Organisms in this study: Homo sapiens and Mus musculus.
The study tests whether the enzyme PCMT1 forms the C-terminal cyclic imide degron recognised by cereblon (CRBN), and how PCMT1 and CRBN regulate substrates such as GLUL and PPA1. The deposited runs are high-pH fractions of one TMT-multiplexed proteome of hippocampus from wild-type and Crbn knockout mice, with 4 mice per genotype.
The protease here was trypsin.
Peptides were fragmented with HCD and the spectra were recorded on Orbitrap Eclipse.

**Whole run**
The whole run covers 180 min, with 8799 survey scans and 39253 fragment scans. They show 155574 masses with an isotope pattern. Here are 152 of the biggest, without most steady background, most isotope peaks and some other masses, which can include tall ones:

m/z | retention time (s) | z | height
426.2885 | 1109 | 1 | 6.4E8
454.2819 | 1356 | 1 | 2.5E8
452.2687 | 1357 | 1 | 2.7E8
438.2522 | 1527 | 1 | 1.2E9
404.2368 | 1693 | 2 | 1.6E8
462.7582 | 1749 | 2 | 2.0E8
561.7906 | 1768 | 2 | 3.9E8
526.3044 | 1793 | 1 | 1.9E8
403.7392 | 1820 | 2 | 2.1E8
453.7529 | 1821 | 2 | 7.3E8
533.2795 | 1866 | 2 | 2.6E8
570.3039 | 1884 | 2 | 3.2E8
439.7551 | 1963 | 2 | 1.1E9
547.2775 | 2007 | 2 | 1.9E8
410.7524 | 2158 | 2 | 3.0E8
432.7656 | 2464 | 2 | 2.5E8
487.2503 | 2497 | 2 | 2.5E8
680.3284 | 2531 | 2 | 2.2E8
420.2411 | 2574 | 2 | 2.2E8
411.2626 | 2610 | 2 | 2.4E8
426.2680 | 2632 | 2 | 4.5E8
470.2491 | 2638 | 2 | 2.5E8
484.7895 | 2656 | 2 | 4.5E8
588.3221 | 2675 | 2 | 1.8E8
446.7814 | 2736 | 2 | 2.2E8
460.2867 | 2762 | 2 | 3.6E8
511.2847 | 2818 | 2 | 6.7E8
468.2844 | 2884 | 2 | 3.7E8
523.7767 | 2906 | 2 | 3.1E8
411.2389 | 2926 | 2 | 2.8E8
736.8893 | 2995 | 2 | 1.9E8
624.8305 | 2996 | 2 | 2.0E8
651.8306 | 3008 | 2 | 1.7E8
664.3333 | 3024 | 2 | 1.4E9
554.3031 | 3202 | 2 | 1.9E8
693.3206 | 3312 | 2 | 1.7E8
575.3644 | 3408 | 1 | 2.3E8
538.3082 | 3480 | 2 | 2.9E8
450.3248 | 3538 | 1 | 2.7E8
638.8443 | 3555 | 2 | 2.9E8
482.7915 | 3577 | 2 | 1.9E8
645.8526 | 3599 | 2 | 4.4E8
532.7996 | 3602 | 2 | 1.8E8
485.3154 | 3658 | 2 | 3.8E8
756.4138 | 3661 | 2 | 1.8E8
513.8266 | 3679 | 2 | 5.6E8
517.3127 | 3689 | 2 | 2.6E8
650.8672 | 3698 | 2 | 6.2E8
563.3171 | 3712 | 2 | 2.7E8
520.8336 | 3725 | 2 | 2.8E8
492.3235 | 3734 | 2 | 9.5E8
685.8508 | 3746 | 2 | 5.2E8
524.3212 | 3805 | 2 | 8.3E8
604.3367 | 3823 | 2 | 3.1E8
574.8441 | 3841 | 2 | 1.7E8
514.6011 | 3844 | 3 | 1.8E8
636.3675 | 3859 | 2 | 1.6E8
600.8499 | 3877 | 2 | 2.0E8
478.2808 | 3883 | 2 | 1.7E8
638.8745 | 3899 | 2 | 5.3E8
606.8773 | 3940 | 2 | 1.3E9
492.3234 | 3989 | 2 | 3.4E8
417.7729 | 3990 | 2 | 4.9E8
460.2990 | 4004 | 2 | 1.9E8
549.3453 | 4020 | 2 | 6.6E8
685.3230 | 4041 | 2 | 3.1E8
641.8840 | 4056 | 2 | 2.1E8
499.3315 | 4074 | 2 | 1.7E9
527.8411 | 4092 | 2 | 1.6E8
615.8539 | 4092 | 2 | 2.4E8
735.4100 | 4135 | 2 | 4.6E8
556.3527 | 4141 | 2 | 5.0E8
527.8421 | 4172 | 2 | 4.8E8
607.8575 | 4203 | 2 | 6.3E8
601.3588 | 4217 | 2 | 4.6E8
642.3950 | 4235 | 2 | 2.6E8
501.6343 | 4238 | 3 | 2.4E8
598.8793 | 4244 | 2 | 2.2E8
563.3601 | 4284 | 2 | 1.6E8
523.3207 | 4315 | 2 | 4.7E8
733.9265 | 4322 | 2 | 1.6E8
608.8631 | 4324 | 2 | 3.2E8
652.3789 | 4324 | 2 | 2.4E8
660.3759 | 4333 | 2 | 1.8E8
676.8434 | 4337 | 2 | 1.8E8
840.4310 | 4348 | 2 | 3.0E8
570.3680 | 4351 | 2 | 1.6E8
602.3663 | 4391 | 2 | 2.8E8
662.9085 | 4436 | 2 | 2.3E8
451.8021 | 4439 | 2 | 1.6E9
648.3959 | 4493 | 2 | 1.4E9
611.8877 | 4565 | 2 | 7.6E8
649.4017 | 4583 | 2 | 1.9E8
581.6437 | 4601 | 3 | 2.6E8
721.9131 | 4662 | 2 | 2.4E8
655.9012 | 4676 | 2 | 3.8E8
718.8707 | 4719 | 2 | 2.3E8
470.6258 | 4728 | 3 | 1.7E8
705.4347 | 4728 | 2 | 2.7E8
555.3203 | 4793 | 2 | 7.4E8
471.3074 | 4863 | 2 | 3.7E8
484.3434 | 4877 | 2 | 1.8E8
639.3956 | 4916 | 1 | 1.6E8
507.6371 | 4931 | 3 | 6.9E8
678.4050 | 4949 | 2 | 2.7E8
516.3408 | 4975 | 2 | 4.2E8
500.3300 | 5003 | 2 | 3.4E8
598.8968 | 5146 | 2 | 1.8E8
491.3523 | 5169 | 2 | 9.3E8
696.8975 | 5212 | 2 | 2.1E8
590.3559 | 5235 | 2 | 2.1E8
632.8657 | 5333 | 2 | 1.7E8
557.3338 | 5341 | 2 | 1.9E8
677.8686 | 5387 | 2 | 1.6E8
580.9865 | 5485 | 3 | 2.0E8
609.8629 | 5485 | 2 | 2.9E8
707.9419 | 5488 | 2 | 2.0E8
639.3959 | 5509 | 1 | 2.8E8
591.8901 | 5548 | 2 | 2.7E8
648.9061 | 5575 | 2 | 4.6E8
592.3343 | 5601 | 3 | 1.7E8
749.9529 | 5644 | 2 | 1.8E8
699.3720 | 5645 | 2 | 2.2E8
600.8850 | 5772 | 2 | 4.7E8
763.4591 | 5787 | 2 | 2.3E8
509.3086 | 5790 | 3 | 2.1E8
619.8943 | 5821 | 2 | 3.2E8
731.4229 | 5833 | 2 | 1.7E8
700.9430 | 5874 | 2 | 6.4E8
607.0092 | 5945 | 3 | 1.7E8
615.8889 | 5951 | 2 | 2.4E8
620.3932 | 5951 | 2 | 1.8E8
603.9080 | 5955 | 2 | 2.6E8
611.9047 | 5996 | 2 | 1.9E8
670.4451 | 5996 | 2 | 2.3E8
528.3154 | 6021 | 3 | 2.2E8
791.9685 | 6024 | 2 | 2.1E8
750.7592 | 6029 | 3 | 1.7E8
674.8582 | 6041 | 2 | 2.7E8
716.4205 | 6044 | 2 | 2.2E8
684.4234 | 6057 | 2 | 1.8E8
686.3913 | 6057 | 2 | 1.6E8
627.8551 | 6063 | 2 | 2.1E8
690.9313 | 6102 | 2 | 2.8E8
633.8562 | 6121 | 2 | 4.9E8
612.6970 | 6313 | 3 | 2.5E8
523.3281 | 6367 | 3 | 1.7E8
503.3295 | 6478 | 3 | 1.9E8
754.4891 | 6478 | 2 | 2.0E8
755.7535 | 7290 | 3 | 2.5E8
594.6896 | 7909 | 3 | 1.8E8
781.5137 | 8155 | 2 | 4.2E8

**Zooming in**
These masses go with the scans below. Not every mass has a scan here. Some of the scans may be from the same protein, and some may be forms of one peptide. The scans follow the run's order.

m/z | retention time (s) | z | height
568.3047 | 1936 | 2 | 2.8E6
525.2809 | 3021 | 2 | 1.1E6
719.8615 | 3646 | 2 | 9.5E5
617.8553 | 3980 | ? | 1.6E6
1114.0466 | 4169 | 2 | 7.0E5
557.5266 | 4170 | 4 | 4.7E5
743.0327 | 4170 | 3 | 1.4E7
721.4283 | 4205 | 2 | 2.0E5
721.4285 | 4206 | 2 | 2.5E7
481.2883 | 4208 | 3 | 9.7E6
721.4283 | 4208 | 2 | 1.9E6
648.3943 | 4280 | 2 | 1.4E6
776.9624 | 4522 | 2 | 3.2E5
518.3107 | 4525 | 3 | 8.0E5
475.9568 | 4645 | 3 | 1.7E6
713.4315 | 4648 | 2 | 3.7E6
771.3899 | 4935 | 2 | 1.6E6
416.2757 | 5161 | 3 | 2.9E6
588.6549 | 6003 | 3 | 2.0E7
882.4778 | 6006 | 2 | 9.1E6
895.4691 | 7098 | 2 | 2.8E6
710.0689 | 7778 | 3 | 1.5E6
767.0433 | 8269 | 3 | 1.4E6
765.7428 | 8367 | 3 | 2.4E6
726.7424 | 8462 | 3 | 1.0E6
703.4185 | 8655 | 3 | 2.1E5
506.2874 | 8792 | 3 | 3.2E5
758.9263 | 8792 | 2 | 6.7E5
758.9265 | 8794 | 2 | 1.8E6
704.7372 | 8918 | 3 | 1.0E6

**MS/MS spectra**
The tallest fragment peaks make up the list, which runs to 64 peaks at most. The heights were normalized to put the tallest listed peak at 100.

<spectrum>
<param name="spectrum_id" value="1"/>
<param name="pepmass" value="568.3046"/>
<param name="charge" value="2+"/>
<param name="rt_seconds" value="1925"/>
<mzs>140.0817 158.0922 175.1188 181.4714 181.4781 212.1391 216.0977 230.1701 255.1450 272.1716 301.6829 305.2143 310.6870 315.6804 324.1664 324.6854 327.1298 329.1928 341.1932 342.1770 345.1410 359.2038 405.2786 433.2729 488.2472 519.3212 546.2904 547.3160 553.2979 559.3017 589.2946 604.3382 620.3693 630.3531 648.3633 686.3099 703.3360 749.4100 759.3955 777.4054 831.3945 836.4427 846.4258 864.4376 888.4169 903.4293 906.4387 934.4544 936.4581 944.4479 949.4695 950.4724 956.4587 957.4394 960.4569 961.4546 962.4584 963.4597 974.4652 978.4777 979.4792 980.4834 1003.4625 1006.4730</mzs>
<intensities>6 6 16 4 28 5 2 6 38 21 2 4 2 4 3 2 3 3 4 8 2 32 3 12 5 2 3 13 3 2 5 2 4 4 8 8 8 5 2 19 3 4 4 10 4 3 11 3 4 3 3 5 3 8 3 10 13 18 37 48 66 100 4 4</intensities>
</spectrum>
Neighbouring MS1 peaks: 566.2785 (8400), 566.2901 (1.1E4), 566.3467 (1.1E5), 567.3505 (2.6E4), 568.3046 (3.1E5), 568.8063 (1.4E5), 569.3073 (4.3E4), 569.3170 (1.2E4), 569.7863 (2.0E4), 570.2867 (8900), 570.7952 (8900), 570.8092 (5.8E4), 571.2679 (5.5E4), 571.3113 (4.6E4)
Explained peaks: y1 (175.1188), y2 (272.1716), y3 (359.2038), y4 (488.2472), y5 (589.2946), y6 (703.3360), b1 (433.2729), b2 (547.3160), b3 (648.3633), b4 (777.4054), b5 (864.4376), y1-NH3 (158.0922), y2-NH3 (255.1450), y3-H2O (341.1932), y3-NH3 (342.1770), y6-NH3 (686.3099), b3-H2O (630.3531), b4-H2O (759.3955), b5-H2O (846.4258), a1 (405.2786), a2 (519.3212), a3 (620.3693), a4 (749.4100), a5 (836.4427), precursor-H2O++ (559.3017), int NTE-H2O (327.1298), int NTE (345.1410), whole tag (305.2143)
First choice: (tmtpro)-QNTESPR (99%)

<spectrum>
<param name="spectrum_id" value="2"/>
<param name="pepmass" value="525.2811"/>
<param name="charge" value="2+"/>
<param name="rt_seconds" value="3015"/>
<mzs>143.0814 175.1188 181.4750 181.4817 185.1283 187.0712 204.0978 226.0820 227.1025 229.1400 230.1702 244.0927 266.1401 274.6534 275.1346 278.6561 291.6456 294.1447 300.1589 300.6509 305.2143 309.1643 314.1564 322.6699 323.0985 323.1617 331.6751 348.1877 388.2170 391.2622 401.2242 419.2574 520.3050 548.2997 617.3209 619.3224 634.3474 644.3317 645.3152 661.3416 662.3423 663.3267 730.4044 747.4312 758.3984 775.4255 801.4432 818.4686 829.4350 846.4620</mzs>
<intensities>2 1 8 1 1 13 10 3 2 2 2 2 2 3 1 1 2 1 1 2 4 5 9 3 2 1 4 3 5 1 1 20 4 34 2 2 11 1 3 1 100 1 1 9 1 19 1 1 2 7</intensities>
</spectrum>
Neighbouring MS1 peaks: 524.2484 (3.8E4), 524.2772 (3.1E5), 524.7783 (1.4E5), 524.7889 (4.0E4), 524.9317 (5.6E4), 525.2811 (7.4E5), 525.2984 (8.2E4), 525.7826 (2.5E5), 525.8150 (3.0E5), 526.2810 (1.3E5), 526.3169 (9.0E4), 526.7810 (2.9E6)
Explained peaks: y2 (204.0978), y3 (275.1346), y4 (388.2170), b1 (419.2574), b2 (548.2997), b3 (662.3423), b4 (775.4255), b5 (846.4620), y2-NH3 (187.0712), b3-H2O (644.3317), b3-NH3 (645.3152), b4-NH3 (758.3984), b5-NH3 (829.4350), a1 (391.2622), a2 (520.3050), a3 (634.3474), a4 (747.4312), a5 (818.4686), int AA (143.0814), int LA (185.1283), int EN-H2O (226.0820), int EN (244.0927), whole tag (305.2143)
First choice: (tmtpro)-NENLAAN (98%)

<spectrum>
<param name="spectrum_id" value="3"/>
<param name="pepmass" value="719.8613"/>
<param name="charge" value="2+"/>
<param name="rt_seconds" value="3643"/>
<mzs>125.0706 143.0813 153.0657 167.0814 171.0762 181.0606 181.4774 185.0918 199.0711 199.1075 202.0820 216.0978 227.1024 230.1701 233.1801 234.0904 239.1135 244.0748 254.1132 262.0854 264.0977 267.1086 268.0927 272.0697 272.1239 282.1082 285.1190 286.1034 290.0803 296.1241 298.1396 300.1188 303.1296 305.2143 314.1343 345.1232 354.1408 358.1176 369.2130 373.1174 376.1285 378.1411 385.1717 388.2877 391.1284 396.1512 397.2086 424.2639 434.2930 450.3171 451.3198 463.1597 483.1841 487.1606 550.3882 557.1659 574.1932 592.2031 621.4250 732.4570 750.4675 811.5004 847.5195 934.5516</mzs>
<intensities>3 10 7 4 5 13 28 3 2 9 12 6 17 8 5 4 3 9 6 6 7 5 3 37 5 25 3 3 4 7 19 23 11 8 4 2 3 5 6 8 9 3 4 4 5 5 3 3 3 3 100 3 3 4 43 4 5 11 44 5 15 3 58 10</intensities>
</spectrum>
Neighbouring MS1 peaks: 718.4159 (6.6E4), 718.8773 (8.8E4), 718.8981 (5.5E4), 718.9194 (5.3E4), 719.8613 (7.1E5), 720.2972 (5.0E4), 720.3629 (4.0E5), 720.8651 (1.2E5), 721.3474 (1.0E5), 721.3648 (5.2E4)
Explained peaks: y1 (451.3198), y2 (550.3882), y3 (621.4250), y4 (750.4675), y5 (847.5195), y5++ (424.2639), y6 (934.5516), b2 (290.0803), b3 (391.1284), b5 (592.2031), y1-NH3 (434.2930), y4-H2O (732.4570), b2-H2O (272.0697), b3-H2O (373.1174), b4-H2O (487.1606), b5-H2O (574.1932), a2 (262.0854), int SP-H2O (167.0814), int SP (185.0918), int PE-CO (199.1075), int NS (202.0820), int TN (216.0978), int PE (227.1024), int TNS-H2O (285.1190), int SPE-H2O (296.1241), int PEA (298.1396), int TNS (303.1296), int SPE (314.1343), int C(cam)TN-H2O (358.1176), int C(cam)TN (376.1285), int SPEA (385.1717), int PEAV (397.2086), int C(cam)TNS (463.1597), whole tag (305.2143)
First choice: (ac)-SC(cam)TNSPEAVK(tmtpro) (99%)

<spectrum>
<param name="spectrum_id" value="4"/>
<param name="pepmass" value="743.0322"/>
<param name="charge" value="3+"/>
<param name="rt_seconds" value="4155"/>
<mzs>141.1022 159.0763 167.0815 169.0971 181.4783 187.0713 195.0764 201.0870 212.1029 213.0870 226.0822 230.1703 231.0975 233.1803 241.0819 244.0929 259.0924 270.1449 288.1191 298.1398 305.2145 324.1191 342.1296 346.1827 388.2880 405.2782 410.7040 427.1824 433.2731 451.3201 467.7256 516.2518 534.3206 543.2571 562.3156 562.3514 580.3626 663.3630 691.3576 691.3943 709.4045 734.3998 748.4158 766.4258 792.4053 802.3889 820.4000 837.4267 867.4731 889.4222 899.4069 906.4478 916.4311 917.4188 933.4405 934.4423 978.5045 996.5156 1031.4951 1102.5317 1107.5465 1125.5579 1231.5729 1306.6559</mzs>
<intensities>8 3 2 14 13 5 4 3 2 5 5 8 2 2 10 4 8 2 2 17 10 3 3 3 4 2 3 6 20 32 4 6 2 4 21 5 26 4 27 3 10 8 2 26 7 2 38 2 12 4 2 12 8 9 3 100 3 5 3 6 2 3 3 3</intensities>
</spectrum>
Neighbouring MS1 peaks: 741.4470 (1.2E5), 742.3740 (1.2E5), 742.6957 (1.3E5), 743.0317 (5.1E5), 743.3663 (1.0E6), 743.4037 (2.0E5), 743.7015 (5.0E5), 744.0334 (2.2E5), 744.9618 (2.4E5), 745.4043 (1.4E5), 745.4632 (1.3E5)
Explained peaks: y1 (451.3201), y2 (580.3626), y3 (709.4045), y4 (766.4258), y5 (867.4731), y6 (996.5156), y7 (1125.5579), b1 (433.2731), b2 (562.3156), b3 (691.3576), b4 (820.4000), b5 (934.4423), b6 (1031.4951), b7 (1102.5317), b8 (1231.5729), y2-H2O (562.3514), y3-H2O (691.3943), y4-H2O (748.4158), y6-H2O (978.5045), y7-H2O (1107.5465), b4-H2O (802.3889), b5-H2O (916.4311), b5-NH3 (917.4188), a1 (405.2782), a2 (534.3206), a3 (663.3630), a4 (792.4053), a5 (906.4478), int PA-CO (141.1022), int TG (159.0763), int PA (169.0971), int GE (187.0713), int AE (201.0870), int NP (212.1029), int ET-H2O (213.0870), int EN-H2O (226.0822), int ET (231.0975), int EE-H2O (241.0819), int EN (244.0929), int EE (259.0924), int ETG (288.1191), int PAE (298.1398), int PAEE (427.1824), whole tag (305.2145)
First choice: (tmtpro)-QEEENPAEETGEEK(tmtpro) (99%)

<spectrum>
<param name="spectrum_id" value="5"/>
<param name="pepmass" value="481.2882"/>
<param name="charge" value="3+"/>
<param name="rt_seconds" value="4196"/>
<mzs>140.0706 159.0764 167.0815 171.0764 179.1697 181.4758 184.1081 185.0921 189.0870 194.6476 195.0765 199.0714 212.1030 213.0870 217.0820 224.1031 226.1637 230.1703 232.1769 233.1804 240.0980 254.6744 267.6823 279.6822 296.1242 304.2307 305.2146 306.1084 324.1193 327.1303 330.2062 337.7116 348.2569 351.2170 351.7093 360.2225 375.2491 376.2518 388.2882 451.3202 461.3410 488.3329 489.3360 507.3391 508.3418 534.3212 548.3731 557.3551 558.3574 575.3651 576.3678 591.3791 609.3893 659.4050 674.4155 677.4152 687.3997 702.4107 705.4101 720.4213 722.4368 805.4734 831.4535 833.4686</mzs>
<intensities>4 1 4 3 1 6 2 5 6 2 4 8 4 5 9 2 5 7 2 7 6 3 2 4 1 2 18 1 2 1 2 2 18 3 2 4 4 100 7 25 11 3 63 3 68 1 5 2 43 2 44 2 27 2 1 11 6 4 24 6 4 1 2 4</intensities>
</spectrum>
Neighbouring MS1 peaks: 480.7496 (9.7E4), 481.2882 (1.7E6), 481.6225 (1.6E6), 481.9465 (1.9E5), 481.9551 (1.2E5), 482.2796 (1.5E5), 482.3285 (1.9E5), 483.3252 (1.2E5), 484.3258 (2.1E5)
Explained peaks: y1 (451.3202), y1++ (226.1637), y2 (508.3418), y2++ (254.6744), y3 (609.3893), b1 (376.2518), b2 (489.3360), b3 (576.3678), b4 (705.4101), b5 (833.4686), y3-H2O (591.3791), y4-NH3 (720.4213), y4-H2O++ (360.2225), b3-H2O (558.3574), b4-H2O (687.3997), a1 (348.2569), a2 (461.3410), a3 (548.3731), a4 (677.4152), a5 (805.4734), int TG (159.0764), int SE-CO (189.0870), int SE-H2O (199.0714), int SE (217.0820), whole tag (305.2146)
First choice: (tmtpro)-AISEQTGK(tmtpro) (99%)

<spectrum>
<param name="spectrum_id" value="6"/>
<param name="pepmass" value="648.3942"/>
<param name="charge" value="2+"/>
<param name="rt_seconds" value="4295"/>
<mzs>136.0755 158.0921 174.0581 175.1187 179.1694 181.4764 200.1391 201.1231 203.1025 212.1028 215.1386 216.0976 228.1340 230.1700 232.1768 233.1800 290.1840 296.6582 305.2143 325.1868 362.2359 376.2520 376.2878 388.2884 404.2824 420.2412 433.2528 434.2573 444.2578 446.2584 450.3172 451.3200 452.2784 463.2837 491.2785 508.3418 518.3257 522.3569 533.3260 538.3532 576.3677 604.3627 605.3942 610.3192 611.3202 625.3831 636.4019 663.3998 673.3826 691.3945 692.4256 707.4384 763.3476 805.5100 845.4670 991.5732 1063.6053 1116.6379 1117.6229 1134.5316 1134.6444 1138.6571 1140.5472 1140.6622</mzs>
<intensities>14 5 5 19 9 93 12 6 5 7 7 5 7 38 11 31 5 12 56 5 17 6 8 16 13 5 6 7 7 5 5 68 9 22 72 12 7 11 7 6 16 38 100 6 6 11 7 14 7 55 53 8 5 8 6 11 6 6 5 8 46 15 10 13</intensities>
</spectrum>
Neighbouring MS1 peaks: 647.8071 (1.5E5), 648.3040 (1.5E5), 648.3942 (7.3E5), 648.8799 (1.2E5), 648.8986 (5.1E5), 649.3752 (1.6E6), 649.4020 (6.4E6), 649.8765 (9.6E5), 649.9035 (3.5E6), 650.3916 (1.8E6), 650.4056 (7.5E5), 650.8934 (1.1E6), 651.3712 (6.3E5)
Explained peaks: y1 (451.3200), y2 (508.3418), y3 (605.3942), y4 (692.4256), y5 (805.5100), b1 (362.2359), b2 (491.2785), b3 (604.3627), b4 (691.3945), b6 (845.4670), b4-H2O (673.3826), a2 (463.2837), a3 (576.3677), a4 (663.3998), int IS (201.1231), whole tag (305.2143)
First choice: (tmtpro)-GEISPGK(tmtpro) (99%)

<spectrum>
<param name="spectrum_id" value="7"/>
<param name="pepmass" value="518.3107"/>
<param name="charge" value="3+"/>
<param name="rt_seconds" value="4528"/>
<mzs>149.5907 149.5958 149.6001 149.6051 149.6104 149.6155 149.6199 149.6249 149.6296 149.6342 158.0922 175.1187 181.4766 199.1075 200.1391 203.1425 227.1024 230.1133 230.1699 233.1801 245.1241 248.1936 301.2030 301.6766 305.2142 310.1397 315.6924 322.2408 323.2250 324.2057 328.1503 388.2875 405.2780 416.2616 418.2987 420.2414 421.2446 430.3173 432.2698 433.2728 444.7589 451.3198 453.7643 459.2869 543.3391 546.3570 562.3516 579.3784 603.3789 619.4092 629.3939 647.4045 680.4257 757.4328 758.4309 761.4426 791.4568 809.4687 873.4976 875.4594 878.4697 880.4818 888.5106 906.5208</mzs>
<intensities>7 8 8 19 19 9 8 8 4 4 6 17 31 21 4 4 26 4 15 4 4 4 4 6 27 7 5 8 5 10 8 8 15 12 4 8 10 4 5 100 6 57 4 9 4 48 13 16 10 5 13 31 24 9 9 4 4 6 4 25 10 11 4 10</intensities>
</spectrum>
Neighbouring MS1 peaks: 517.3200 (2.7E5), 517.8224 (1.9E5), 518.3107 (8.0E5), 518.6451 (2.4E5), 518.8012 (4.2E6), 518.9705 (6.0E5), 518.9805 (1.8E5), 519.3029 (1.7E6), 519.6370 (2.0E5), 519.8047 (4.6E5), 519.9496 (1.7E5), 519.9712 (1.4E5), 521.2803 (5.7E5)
Explained peaks: y1 (451.3198), y2 (579.3784), y3 (680.4257), y4 (809.4687), y5 (906.5208), y5++ (453.7643), b1 (433.2728), b2 (546.3570), b3 (647.4045), b5 (873.4976), y2-NH3 (562.3516), y4-H2O (791.4568), y5-H2O (888.5106), y5-H2O++ (444.7589), b3-H2O (629.3939), a1 (405.2780), a3 (619.4092), int TP (199.1075), int PE (227.1024), int TQ (230.1133), int TPE-H2O (310.1397), int TPE (328.1503), whole tag (305.2142)
First choice: (tmtpro)-QITPETQK(tmtpro) (99%)

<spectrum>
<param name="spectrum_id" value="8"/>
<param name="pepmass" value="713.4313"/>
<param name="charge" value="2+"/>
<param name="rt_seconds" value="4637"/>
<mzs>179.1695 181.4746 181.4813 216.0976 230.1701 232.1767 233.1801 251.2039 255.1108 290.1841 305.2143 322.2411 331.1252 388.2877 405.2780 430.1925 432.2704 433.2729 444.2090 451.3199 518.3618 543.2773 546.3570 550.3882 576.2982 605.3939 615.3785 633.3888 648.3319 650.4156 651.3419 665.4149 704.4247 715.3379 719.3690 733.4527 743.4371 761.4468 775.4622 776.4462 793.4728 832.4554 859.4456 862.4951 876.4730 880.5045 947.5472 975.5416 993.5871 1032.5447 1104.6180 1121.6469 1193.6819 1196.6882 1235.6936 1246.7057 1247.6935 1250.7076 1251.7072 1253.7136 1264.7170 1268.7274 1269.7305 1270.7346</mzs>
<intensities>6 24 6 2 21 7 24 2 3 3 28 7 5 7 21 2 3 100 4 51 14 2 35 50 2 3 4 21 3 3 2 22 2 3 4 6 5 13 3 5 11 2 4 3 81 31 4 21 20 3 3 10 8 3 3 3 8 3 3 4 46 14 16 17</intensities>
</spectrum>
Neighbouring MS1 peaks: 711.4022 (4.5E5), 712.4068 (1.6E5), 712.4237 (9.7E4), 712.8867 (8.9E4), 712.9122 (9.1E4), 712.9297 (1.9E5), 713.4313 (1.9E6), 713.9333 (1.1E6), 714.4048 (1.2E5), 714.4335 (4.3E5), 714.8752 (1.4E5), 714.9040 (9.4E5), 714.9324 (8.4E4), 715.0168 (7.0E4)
Explained peaks: y1 (451.3199), y2 (550.3882), y3 (665.4149), y4 (793.4728), y5 (880.5045), y6 (993.5871), b1 (433.2729), b2 (546.3570), b3 (633.3888), b4 (761.4468), b5 (876.4730), b6 (975.5416), y4-H2O (775.4622), y4-NH3 (776.4462), y5-H2O (862.4951), b3-H2O (615.3785), b4-H2O (743.4371), b5-NH3 (859.4456), a1 (405.2780), a2 (518.3618), a3 (605.3939), a4 (733.4527), a6 (947.5472), precursor-H2O++ (704.4247), int SQ (216.0976), int SQD (331.1252), int SQDV (430.1925), int ISQD (444.2090), whole tag (305.2143)
First choice: (tmtpro)-QISQDVK(tmtpro) (99%)

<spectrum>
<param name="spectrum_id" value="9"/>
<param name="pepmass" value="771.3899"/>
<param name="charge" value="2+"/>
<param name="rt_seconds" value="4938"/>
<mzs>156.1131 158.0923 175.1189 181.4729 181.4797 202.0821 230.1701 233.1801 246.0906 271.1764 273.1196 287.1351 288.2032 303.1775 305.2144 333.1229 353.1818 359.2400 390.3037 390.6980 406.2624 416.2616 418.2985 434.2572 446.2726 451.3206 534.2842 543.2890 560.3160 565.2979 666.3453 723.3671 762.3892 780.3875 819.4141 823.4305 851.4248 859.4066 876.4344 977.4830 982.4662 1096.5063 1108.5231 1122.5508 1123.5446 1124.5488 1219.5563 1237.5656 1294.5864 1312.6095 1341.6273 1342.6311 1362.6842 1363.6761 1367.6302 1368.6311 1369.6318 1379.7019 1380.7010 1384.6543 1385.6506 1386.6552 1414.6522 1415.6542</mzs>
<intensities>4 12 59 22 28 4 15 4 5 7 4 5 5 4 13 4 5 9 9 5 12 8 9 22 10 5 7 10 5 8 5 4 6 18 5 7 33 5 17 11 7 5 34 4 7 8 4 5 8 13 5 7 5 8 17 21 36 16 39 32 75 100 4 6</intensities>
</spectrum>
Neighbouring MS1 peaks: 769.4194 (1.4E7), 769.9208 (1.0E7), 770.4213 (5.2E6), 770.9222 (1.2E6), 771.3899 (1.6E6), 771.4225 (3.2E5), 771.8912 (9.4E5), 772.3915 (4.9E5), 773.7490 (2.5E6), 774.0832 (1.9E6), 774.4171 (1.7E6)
Explained peaks: y1 (175.1189), y2 (288.2032), y3 (359.2400), y4 (446.2726), y5 (560.3160), y7 (762.3892), y8 (819.4141), y9 (876.4344), y10 (977.4830), y11 (1108.5231), b1 (434.2572), b2 (565.2979), b3 (666.3453), b4 (723.3671), b5 (780.3875), b6 (851.4248), b7 (982.4662), b8 (1096.5063), y1-NH3 (158.0923), y2-NH3 (271.1764), y5-NH3 (543.2890), y9-NH3 (859.4066), a1 (406.2624), a6 (823.4305), int NSA (273.1196), int TGGA (287.1351), int MNS (333.1229), whole tag (305.2144)
First choice: (tmtpro)-EMTGGAMNSALR (99%)

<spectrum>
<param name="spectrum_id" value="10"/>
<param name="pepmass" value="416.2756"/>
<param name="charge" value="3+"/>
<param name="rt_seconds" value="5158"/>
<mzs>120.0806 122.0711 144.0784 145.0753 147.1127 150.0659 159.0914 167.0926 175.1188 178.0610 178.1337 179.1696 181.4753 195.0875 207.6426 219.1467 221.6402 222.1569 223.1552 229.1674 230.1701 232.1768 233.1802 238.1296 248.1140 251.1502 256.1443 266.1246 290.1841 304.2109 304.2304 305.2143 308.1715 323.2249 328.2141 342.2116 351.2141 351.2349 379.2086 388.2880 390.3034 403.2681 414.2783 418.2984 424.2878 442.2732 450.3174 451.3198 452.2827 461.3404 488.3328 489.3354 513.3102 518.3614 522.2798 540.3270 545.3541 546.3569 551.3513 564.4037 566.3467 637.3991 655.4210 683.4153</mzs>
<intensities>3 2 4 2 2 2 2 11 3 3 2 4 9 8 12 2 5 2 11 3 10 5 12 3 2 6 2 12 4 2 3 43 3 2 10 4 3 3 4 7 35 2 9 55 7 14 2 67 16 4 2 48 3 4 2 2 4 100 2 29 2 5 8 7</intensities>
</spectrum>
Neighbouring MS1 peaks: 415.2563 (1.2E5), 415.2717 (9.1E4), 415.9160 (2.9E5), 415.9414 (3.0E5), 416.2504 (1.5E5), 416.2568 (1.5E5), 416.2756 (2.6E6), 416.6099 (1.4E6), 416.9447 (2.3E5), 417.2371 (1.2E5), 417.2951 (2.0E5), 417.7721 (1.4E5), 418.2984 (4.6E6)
Explained peaks: no assignments
First choice: unassigned

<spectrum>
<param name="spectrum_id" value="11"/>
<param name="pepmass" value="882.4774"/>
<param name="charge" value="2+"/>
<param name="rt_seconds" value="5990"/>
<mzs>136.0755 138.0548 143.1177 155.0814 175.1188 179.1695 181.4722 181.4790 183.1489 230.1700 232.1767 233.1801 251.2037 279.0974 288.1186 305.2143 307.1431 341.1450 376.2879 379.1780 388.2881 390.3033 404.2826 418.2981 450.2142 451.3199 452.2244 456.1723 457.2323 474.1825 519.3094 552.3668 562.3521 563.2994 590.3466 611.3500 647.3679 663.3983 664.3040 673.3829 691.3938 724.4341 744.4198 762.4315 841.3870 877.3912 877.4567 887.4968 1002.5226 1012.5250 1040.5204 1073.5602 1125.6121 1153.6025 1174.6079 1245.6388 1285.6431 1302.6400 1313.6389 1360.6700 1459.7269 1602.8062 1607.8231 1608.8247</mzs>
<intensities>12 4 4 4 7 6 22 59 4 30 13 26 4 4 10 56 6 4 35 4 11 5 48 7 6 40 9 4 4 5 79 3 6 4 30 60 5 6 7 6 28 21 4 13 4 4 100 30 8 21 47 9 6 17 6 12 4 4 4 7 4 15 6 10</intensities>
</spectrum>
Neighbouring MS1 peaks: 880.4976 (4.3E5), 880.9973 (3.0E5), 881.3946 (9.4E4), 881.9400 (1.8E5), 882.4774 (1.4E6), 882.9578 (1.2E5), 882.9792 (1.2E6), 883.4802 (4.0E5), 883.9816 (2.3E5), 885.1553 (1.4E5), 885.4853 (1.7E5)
Explained peaks: y1 (451.3199), y2 (611.3500), y3 (724.4341), y4 (887.4968), y5 (1002.5226), y6 (1073.5602), y7 (1174.6079), y8 (1245.6388), y9 (1360.6700), b1 (404.2826), b2 (519.3094), b3 (590.3466), b4 (691.3938), b5 (762.4315), b6 (877.4567), b7 (1040.5204), b8 (1153.6025), b9 (1313.6389), b4-H2O (673.3829), b5-H2O (744.4198), a1 (376.2879), a3 (562.3521), a4 (663.3983), a7 (1012.5250), a8 (1125.6121), a9 (1285.6431), int DY (279.0974), int DAT (288.1186), Y immonium (136.0755), whole tag (305.2143)
First choice: (tmtpro)-VDATADYIC(cam)K(tmtpro) (99%)

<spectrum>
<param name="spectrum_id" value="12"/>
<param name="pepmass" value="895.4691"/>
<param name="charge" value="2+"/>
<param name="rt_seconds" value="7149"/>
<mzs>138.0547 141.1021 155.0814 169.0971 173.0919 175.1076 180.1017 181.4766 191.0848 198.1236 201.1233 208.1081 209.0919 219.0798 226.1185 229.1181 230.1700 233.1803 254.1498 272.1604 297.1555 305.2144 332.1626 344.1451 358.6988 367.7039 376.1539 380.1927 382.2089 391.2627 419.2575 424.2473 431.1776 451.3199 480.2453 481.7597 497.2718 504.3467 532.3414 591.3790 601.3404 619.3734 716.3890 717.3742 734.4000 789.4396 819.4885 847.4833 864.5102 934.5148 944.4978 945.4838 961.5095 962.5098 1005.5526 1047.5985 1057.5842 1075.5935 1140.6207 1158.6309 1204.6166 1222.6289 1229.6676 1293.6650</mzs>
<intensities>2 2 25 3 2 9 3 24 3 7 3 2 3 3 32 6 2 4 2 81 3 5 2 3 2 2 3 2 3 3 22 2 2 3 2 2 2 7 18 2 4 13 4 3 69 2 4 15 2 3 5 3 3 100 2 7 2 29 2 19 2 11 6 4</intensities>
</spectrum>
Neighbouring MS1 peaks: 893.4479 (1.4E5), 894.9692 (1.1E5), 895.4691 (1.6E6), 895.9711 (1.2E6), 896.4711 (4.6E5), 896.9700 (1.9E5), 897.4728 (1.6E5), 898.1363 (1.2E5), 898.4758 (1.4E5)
Explained peaks: y2 (175.1076), y3 (272.1604), y5 (497.2718), b1 (419.2575), b2 (532.3414), b3 (619.3734), b4 (734.4000), b5 (847.4833), b6 (962.5098), b7 (1075.5935), b8 (1222.6289), b9 (1293.6650), y3-H2O (254.1498), y4-H2O (382.2089), y5-NH3 (480.2453), b4-H2O (716.3890), b4-NH3 (717.3742), b6-H2O (944.4978), b6-NH3 (945.4838), b7-H2O (1057.5842), b8-CH4SO (1158.6309), b8-H2O (1204.6166), b9-CH4SO (1229.6676), a1 (391.2627), a2 (504.3467), a3 (591.3790), a5 (819.4885), a6 (934.5148), a7 (1047.5985), int AP-CO (141.1021), int PG (155.0814), int AP (169.0971), int M(ox)A-CO (191.0848), int PQ-CO (198.1236), int LS (201.1233), int M(ox)A (219.0798), int PQ (226.1185), int DI (229.1181), int APQ (297.1555), int LM(ox)A (332.1626), int DID (344.1451), int DLM(ox) (376.1539), int PQPG (380.1927), int SDID (431.1776), whole tag (305.2144)
First choice: (tmtpro)-NLSDIDLM(ox)APQPGV (99%)

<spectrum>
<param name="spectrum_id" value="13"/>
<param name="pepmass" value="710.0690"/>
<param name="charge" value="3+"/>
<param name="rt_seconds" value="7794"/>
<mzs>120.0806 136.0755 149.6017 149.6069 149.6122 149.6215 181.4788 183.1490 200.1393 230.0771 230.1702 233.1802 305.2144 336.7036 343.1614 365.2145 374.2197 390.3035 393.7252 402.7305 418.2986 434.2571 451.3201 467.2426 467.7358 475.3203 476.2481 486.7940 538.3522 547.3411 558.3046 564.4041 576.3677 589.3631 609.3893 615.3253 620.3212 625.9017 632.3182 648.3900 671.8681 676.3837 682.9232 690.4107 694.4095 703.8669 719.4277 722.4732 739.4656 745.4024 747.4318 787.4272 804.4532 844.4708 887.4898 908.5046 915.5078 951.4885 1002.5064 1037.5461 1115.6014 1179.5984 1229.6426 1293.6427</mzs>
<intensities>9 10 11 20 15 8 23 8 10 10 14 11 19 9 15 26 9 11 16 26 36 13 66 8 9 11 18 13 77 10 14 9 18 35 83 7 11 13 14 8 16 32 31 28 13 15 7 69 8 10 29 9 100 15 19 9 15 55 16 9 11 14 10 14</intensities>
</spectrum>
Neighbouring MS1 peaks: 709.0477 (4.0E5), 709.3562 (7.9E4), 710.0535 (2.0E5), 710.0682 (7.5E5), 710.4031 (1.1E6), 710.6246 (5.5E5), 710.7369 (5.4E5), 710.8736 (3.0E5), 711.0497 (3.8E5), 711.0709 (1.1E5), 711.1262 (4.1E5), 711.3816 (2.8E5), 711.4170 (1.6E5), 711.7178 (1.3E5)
Explained peaks: y1 (451.3201), y2 (538.3522), y3 (609.3893), y4 (722.4732), b1 (418.2986), b2 (475.3203), b3 (589.3631), b4 (690.4107), b5 (747.4318), b6 (804.4532), b7 (951.4885), b9 (1179.5984), b10 (1293.6427), b6-NH3 (787.4272), b7-CH4SO (887.4898), b9-CH4SO (1115.6014), b10-CH4SO (1229.6426), a1 (390.3035), int DN (230.0771), int LDN (343.1614), whole tag (305.2144)
First choice: (tmtpro)-IGNTGGM(ox)LDNILASK(tmtpro) (99%)

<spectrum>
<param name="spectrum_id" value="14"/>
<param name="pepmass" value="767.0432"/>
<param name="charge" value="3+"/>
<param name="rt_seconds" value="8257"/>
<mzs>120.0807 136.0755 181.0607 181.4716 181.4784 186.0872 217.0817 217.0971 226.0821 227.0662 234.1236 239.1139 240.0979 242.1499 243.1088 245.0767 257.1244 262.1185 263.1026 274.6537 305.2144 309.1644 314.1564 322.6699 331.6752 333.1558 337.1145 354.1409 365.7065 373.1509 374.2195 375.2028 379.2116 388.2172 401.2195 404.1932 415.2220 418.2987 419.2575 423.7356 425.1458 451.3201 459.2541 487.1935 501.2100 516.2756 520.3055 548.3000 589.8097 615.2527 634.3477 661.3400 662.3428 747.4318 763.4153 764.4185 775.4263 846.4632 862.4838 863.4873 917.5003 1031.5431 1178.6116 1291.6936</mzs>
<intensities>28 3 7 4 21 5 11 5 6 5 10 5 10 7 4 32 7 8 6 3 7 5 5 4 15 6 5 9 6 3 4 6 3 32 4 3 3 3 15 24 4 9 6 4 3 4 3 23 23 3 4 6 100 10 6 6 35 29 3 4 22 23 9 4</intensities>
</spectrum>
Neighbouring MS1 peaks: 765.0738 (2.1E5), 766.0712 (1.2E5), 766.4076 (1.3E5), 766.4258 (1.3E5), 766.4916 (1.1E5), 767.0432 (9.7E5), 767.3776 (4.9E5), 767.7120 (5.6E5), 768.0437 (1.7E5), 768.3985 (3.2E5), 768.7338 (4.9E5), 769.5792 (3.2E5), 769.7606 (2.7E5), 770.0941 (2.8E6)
Relative to scan 2, this peptide measures about 1249.56 Da heavier. Shared peaks include that scan's b1, b2, b3, b4 and b5.
Explained peaks: b1 (419.2575), b2 (548.3000), b3 (662.3428), b4 (775.4263), b5 (846.4632), b6 (917.5003), b7 (1031.5431), b8 (1178.6116), b9 (1291.6936), y2-H2O (245.0767), a2 (520.3055), a3 (634.3477), a4 (747.4318), int AN (186.0872), int NF-CO (234.1236), int LQ (242.1499), int QN (243.1088), int QQ (257.1244), int NF (262.1185), int FD (263.1026), int ANF (333.1558), int NFL (375.2028), int AANF (404.1932), F immonium (120.0807), whole tag (305.2144)
First choice: (tmtpro)-NENLAANFLLQQNFDED (99%)

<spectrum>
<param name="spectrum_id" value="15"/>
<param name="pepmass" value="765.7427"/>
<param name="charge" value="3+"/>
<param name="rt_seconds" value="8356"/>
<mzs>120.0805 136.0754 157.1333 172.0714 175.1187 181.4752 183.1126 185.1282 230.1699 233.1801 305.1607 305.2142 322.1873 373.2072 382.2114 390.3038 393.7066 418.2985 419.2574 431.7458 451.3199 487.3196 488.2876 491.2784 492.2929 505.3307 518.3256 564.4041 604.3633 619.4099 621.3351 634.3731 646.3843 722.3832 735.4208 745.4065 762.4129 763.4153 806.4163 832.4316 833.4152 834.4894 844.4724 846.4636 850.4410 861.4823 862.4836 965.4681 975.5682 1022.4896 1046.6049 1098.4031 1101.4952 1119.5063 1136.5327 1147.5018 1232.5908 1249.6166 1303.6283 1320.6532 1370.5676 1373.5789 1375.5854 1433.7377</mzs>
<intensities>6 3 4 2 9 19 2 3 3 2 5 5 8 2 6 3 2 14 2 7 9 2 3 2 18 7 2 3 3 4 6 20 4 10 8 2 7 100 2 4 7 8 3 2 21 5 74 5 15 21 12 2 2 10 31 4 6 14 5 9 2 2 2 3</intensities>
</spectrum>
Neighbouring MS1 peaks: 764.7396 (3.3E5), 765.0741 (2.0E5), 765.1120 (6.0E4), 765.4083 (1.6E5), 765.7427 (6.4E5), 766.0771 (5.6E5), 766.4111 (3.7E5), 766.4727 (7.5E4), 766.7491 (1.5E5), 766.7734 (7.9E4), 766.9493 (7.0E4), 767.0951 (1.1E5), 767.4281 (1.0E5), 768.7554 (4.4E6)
Explained peaks: y1 (175.1187), y2 (322.1873), y4 (492.2929), y5 (621.3351), y6 (722.3832), y7 (850.4410), y8 (965.4681), y9 (1022.4896), y10 (1136.5327), y11 (1249.6166), y12 (1320.6532), y13 (1433.7377), b1 (418.2985), b2 (505.3307), b3 (634.3731), b4 (763.4153), b5 (862.4836), b6 (975.5682), b7 (1046.6049), y2-NH3 (305.1607), y7-H2O (832.4316), y7-NH3 (833.4152), y10-NH3 (1119.5063), y11-NH3 (1232.5908), y12-NH3 (1303.6283), b2-H2O (487.3196), b4-H2O (745.4065), b5-H2O (844.4724), a1 (390.3038), a4 (735.4208), a5 (834.4894), int LA-CO (157.1333), int NG (172.0714), int LA (185.1282), F immonium (120.0805), whole tag (305.2142)
First choice: (tmtpro)-LSEEVLALNGDQTEGIFR (99%)

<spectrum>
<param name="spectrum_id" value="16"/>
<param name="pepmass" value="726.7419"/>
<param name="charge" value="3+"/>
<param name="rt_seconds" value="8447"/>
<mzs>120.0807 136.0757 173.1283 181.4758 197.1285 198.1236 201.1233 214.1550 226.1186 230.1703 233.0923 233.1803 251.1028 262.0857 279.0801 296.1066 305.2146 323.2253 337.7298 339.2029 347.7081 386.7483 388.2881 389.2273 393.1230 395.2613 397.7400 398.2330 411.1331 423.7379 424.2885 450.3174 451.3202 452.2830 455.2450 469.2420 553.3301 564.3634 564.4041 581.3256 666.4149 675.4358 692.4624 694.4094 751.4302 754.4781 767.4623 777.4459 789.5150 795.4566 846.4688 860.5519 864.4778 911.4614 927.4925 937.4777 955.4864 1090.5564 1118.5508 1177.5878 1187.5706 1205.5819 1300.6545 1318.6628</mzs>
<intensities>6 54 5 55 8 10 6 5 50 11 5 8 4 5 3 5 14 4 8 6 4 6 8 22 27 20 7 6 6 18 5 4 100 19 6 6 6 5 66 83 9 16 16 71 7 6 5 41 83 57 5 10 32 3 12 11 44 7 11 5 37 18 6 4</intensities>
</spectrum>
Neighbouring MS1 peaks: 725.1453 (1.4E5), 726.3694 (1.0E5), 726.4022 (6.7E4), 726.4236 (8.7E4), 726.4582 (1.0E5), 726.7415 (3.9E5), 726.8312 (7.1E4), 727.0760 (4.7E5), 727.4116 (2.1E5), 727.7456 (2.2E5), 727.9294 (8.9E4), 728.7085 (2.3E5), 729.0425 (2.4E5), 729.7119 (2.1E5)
Explained peaks: y1 (451.3202), y2 (564.4041), y3 (692.4624), y4 (789.5150), y4++ (395.2613), y5 (860.5519), b1 (452.2830), b2 (581.3256), b3 (694.4094), b4 (795.4566), b5 (955.4864), b6 (1118.5508), b7 (1205.5819), b8 (1318.6628), y3-NH3 (675.4358), y4-NH3++ (386.7483), b4-H2O (777.4459), b5-H2O (937.4777), b7-H2O (1187.5706), b8-H2O (1300.6545), a1 (424.2885), a2 (553.3301), a3 (666.4149), a4 (767.4623), a5 (927.4925), a6 (1090.5564), a7 (1177.5878), int SL-CO (173.1283), int PQ-CO (198.1236), int SL (201.1233), int PQ (226.1186), int YS-H2O (233.0923), int YS (251.1028), int TC(cam) (262.0857), int PQI (339.2029), int C(cam)YS-H2O (393.1230), int C(cam)YS (411.1331), F immonium (120.0807), Y immonium (136.0757), whole tag (305.2146)
First choice: (tmtpro)-FELTC(cam)YSLAPQIK(tmtpro) (99%)

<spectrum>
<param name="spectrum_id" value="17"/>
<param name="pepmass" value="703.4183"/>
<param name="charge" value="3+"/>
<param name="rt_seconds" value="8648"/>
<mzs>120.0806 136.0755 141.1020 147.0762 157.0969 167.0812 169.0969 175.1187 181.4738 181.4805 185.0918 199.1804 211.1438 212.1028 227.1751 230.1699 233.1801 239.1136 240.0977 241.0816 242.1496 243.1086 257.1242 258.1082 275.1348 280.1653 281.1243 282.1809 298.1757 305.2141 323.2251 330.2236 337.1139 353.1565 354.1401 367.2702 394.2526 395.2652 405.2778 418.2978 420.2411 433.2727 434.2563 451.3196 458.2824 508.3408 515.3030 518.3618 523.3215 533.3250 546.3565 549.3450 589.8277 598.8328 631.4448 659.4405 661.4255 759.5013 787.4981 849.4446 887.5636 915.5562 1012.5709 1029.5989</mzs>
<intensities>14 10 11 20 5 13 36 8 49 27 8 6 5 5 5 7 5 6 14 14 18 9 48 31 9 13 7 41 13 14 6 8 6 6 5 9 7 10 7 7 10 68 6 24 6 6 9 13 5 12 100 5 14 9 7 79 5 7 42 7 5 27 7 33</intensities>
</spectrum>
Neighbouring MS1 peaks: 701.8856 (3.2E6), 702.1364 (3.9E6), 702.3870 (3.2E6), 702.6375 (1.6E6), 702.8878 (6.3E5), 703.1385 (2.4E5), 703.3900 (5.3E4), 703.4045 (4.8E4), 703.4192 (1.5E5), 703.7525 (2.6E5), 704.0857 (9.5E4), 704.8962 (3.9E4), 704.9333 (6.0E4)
Explained peaks: y1 (147.0762), y2 (275.1348), b1 (433.2727), b2 (546.3565), b3 (659.4405), b4 (787.4981), b5 (915.5562), b6 (1029.5989), y2-H2O (257.1242), y2-NH3 (258.1082), b6-NH3 (1012.5709), a1 (405.2778), a2 (518.3618), a3 (631.4448), a4 (759.5013), a5 (887.5636), int PA-CO (141.1020), int PS-CO (157.0969), int PS-H2O (167.0812), int PA (169.0969), int PS (185.0918), int II-CO (199.1804), int LP (211.1438), int NP (212.1028), int II (227.1751), int IQ (242.1496), int QN (243.1086), int PSL-H2O (280.1653), int LPA (282.1809), int PSL (298.1757), int LLPA (395.2652), int PALLQ (523.3215), whole tag (305.2141)
First choice: (tmtpro)-QIIQQNPSLLPALLQQ (99%)

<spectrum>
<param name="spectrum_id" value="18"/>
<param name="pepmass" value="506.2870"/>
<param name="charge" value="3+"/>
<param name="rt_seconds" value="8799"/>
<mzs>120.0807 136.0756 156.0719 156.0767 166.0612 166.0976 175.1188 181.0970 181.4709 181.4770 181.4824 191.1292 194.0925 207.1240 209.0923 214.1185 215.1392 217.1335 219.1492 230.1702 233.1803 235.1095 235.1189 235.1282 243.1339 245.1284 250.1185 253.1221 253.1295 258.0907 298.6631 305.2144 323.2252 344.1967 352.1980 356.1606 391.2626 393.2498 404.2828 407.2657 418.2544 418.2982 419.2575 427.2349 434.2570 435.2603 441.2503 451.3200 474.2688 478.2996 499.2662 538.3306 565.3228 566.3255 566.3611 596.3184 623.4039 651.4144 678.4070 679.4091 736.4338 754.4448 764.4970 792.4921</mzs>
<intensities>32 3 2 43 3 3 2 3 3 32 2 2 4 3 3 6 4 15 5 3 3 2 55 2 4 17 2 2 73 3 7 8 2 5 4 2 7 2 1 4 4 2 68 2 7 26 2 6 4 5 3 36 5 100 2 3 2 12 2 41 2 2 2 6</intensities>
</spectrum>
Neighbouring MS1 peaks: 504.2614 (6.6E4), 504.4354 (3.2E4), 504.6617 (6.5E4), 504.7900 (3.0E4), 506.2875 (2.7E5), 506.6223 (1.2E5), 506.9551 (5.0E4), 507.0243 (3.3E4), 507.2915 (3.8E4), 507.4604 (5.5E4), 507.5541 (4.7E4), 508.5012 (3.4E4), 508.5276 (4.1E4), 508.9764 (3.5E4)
Explained peaks: y1 (156.0767), y2 (253.1295), y3 (352.1980), y4 (499.2662), y5 (596.3184), y5++ (298.6631), b1 (419.2575), b2 (566.3255), b3 (679.4091), b4 (792.4921), y2-H2O (235.1189), a1 (391.2626), a2 (538.3306), a3 (651.4144), a4 (764.4970), int IE-CO (215.1392), int PF-CO (217.1335), int IE (243.1339), int PF (245.1284), int PFV (344.1967), int PFVP (441.2503), F immonium (120.0807), whole tag (305.2144)
First choice: (tmtpro)-NFLIEPFVPH (99%)

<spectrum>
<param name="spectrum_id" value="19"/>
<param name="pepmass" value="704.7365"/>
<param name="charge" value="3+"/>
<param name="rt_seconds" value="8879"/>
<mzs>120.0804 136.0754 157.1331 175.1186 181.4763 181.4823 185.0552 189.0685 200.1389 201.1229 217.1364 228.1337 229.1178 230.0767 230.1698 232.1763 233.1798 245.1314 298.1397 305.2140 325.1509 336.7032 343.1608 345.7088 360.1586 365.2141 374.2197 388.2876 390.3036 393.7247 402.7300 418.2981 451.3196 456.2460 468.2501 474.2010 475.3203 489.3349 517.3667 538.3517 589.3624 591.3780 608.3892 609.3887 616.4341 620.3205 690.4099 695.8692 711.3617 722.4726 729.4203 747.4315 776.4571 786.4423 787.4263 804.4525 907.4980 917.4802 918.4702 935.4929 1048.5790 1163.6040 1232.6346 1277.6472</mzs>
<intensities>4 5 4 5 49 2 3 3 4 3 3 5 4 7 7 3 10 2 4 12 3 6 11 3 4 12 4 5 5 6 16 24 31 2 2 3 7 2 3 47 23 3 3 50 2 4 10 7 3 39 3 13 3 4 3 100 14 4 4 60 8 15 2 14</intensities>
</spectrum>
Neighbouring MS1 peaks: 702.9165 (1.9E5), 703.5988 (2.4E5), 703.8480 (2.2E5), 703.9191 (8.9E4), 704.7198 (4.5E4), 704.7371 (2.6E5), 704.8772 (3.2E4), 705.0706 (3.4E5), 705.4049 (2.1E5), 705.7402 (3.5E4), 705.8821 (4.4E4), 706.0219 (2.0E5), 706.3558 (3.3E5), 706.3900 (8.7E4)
Relative to scan 13, this peptide measures about 16.00 Da lighter. Recurring here: that scan's b3, b4, b5, b6, y1, y2, y3 and y4. Shifted by that mass: that scan's b7 to 935.4929, b9 to 1163.6040, b10 to 1277.6472.
Explained peaks: y1 (451.3196), y2 (538.3517), y3 (609.3887), y4 (722.4726), b1 (418.2981), b2 (475.3203), b3 (589.3624), b4 (690.4099), b5 (747.4315), b6 (804.4525), b7 (935.4929), b8 (1048.5790), b9 (1163.6040), b10 (1277.6472), y3-H2O (591.3780), b5-H2O (729.4203), b6-H2O (786.4423), b6-NH3 (787.4263), b7-H2O (917.4802), b7-NH3 (918.4702), a1 (390.3036), a6 (776.4571), a7 (907.4980), int GM (189.0685), int NI-CO (200.1389), int LD-CO (201.1229), int ML-CO (217.1364), int NI (228.1337), int LD (229.1178), int DN (230.0767), int ML (245.1314), int LDN (343.1608), int MLD (360.1586), int LDNI (456.2460), int MLDN (474.2010), whole tag (305.2140)
First choice: (tmtpro)-IGNTGGMLDNILASK(tmtpro) (99%)

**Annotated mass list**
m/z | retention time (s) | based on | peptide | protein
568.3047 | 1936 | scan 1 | (tmtpro)-QNTESPR | Arhgap39
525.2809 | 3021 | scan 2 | (tmtpro)-NENLAAN | Rad23b (or a close relative)
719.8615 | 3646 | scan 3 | (ac)-SC(cam)TNSPEAVK(tmtpro) | Mon2
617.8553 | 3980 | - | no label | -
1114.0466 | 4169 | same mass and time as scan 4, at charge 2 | (tmtpro)-QEEENPAEETGEEK(tmtpro) | Ensa
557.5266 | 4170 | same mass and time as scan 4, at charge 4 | (tmtpro)-QEEENPAEETGEEK(tmtpro) | Ensa
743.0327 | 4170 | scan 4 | (tmtpro)-QEEENPAEETGEEK(tmtpro) | Ensa
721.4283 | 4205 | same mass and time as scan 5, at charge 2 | (tmtpro)-AISEQTGK(tmtpro) | Acly
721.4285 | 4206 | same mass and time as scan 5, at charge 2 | (tmtpro)-AISEQTGK(tmtpro) | Acly
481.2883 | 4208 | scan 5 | (tmtpro)-AISEQTGK(tmtpro) | Acly
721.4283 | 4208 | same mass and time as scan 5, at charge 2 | (tmtpro)-AISEQTGK(tmtpro) | Acly
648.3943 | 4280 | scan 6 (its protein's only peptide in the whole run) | (tmtpro)-GEISPGK(tmtpro) | Slc9a7 (rests on one peptide)
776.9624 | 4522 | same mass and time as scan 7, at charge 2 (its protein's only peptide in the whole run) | (tmtpro)-QITPETQK(tmtpro) | Neto1 (rests on one peptide)
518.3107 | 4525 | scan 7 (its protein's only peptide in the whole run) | (tmtpro)-QITPETQK(tmtpro) | Neto1 (rests on one peptide)
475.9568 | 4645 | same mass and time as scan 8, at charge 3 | (tmtpro)-QISQDVK(tmtpro) | Ampd2
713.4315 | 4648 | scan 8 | (tmtpro)-QISQDVK(tmtpro) | Ampd2
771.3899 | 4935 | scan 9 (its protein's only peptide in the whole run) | (tmtpro)-EMTGGAMNSALR | Rgs14 (rests on one peptide)
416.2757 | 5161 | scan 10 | no label | -
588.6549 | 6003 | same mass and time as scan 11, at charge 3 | (tmtpro)-VDATADYIC(cam)K(tmtpro) | Acly
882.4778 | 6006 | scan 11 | (tmtpro)-VDATADYIC(cam)K(tmtpro) | Acly
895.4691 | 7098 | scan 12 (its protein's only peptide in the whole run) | (tmtpro)-NLSDIDLM(ox)APQPGV | Tomm6 (rests on one peptide)
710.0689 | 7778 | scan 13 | (tmtpro)-IGNTGGM(ox)LDNILASK(tmtpro) | Acly
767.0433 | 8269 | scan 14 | (tmtpro)-NENLAANFLLQQNFDED | Rad23b
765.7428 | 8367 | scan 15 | (tmtpro)-LSEEVLALNGDQTEGIFR | Arhgap39
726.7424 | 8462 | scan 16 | (tmtpro)-FELTC(cam)YSLAPQIK(tmtpro) | Ass1
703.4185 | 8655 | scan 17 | (tmtpro)-QIIQQNPSLLPALLQQ | Rad23b
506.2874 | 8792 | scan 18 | (tmtpro)-NFLIEPFVPH | Acly
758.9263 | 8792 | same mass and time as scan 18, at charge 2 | (tmtpro)-NFLIEPFVPH | Acly
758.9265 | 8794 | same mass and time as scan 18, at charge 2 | (tmtpro)-NFLIEPFVPH | Acly
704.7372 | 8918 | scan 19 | (tmtpro)-IGNTGGMLDNILASK(tmtpro) | Acly

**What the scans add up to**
- Scans 1 and 15: 2 peptides of Rho GTPase-activating protein 39 (Arhgap39, P59281). These scans cover residues 111-117 and 939-956 of its 1107 residues.
- Scans 2, 14 and 17: 3 peptides of UV excision repair protein RAD23 homolog B (Rad23b, P54728). These scans cover residues 290-305 and 400-416 of its 416 residues. 1 of the peptides could also come from a close relative.
- Scans 5, 11, 13, 18 and 19: 4 peptides of ATP-citrate synthase (Acly, Q91V92). These scans cover residues 5-12, 104-113, 221-230 and 626-640 of its 1091 residues.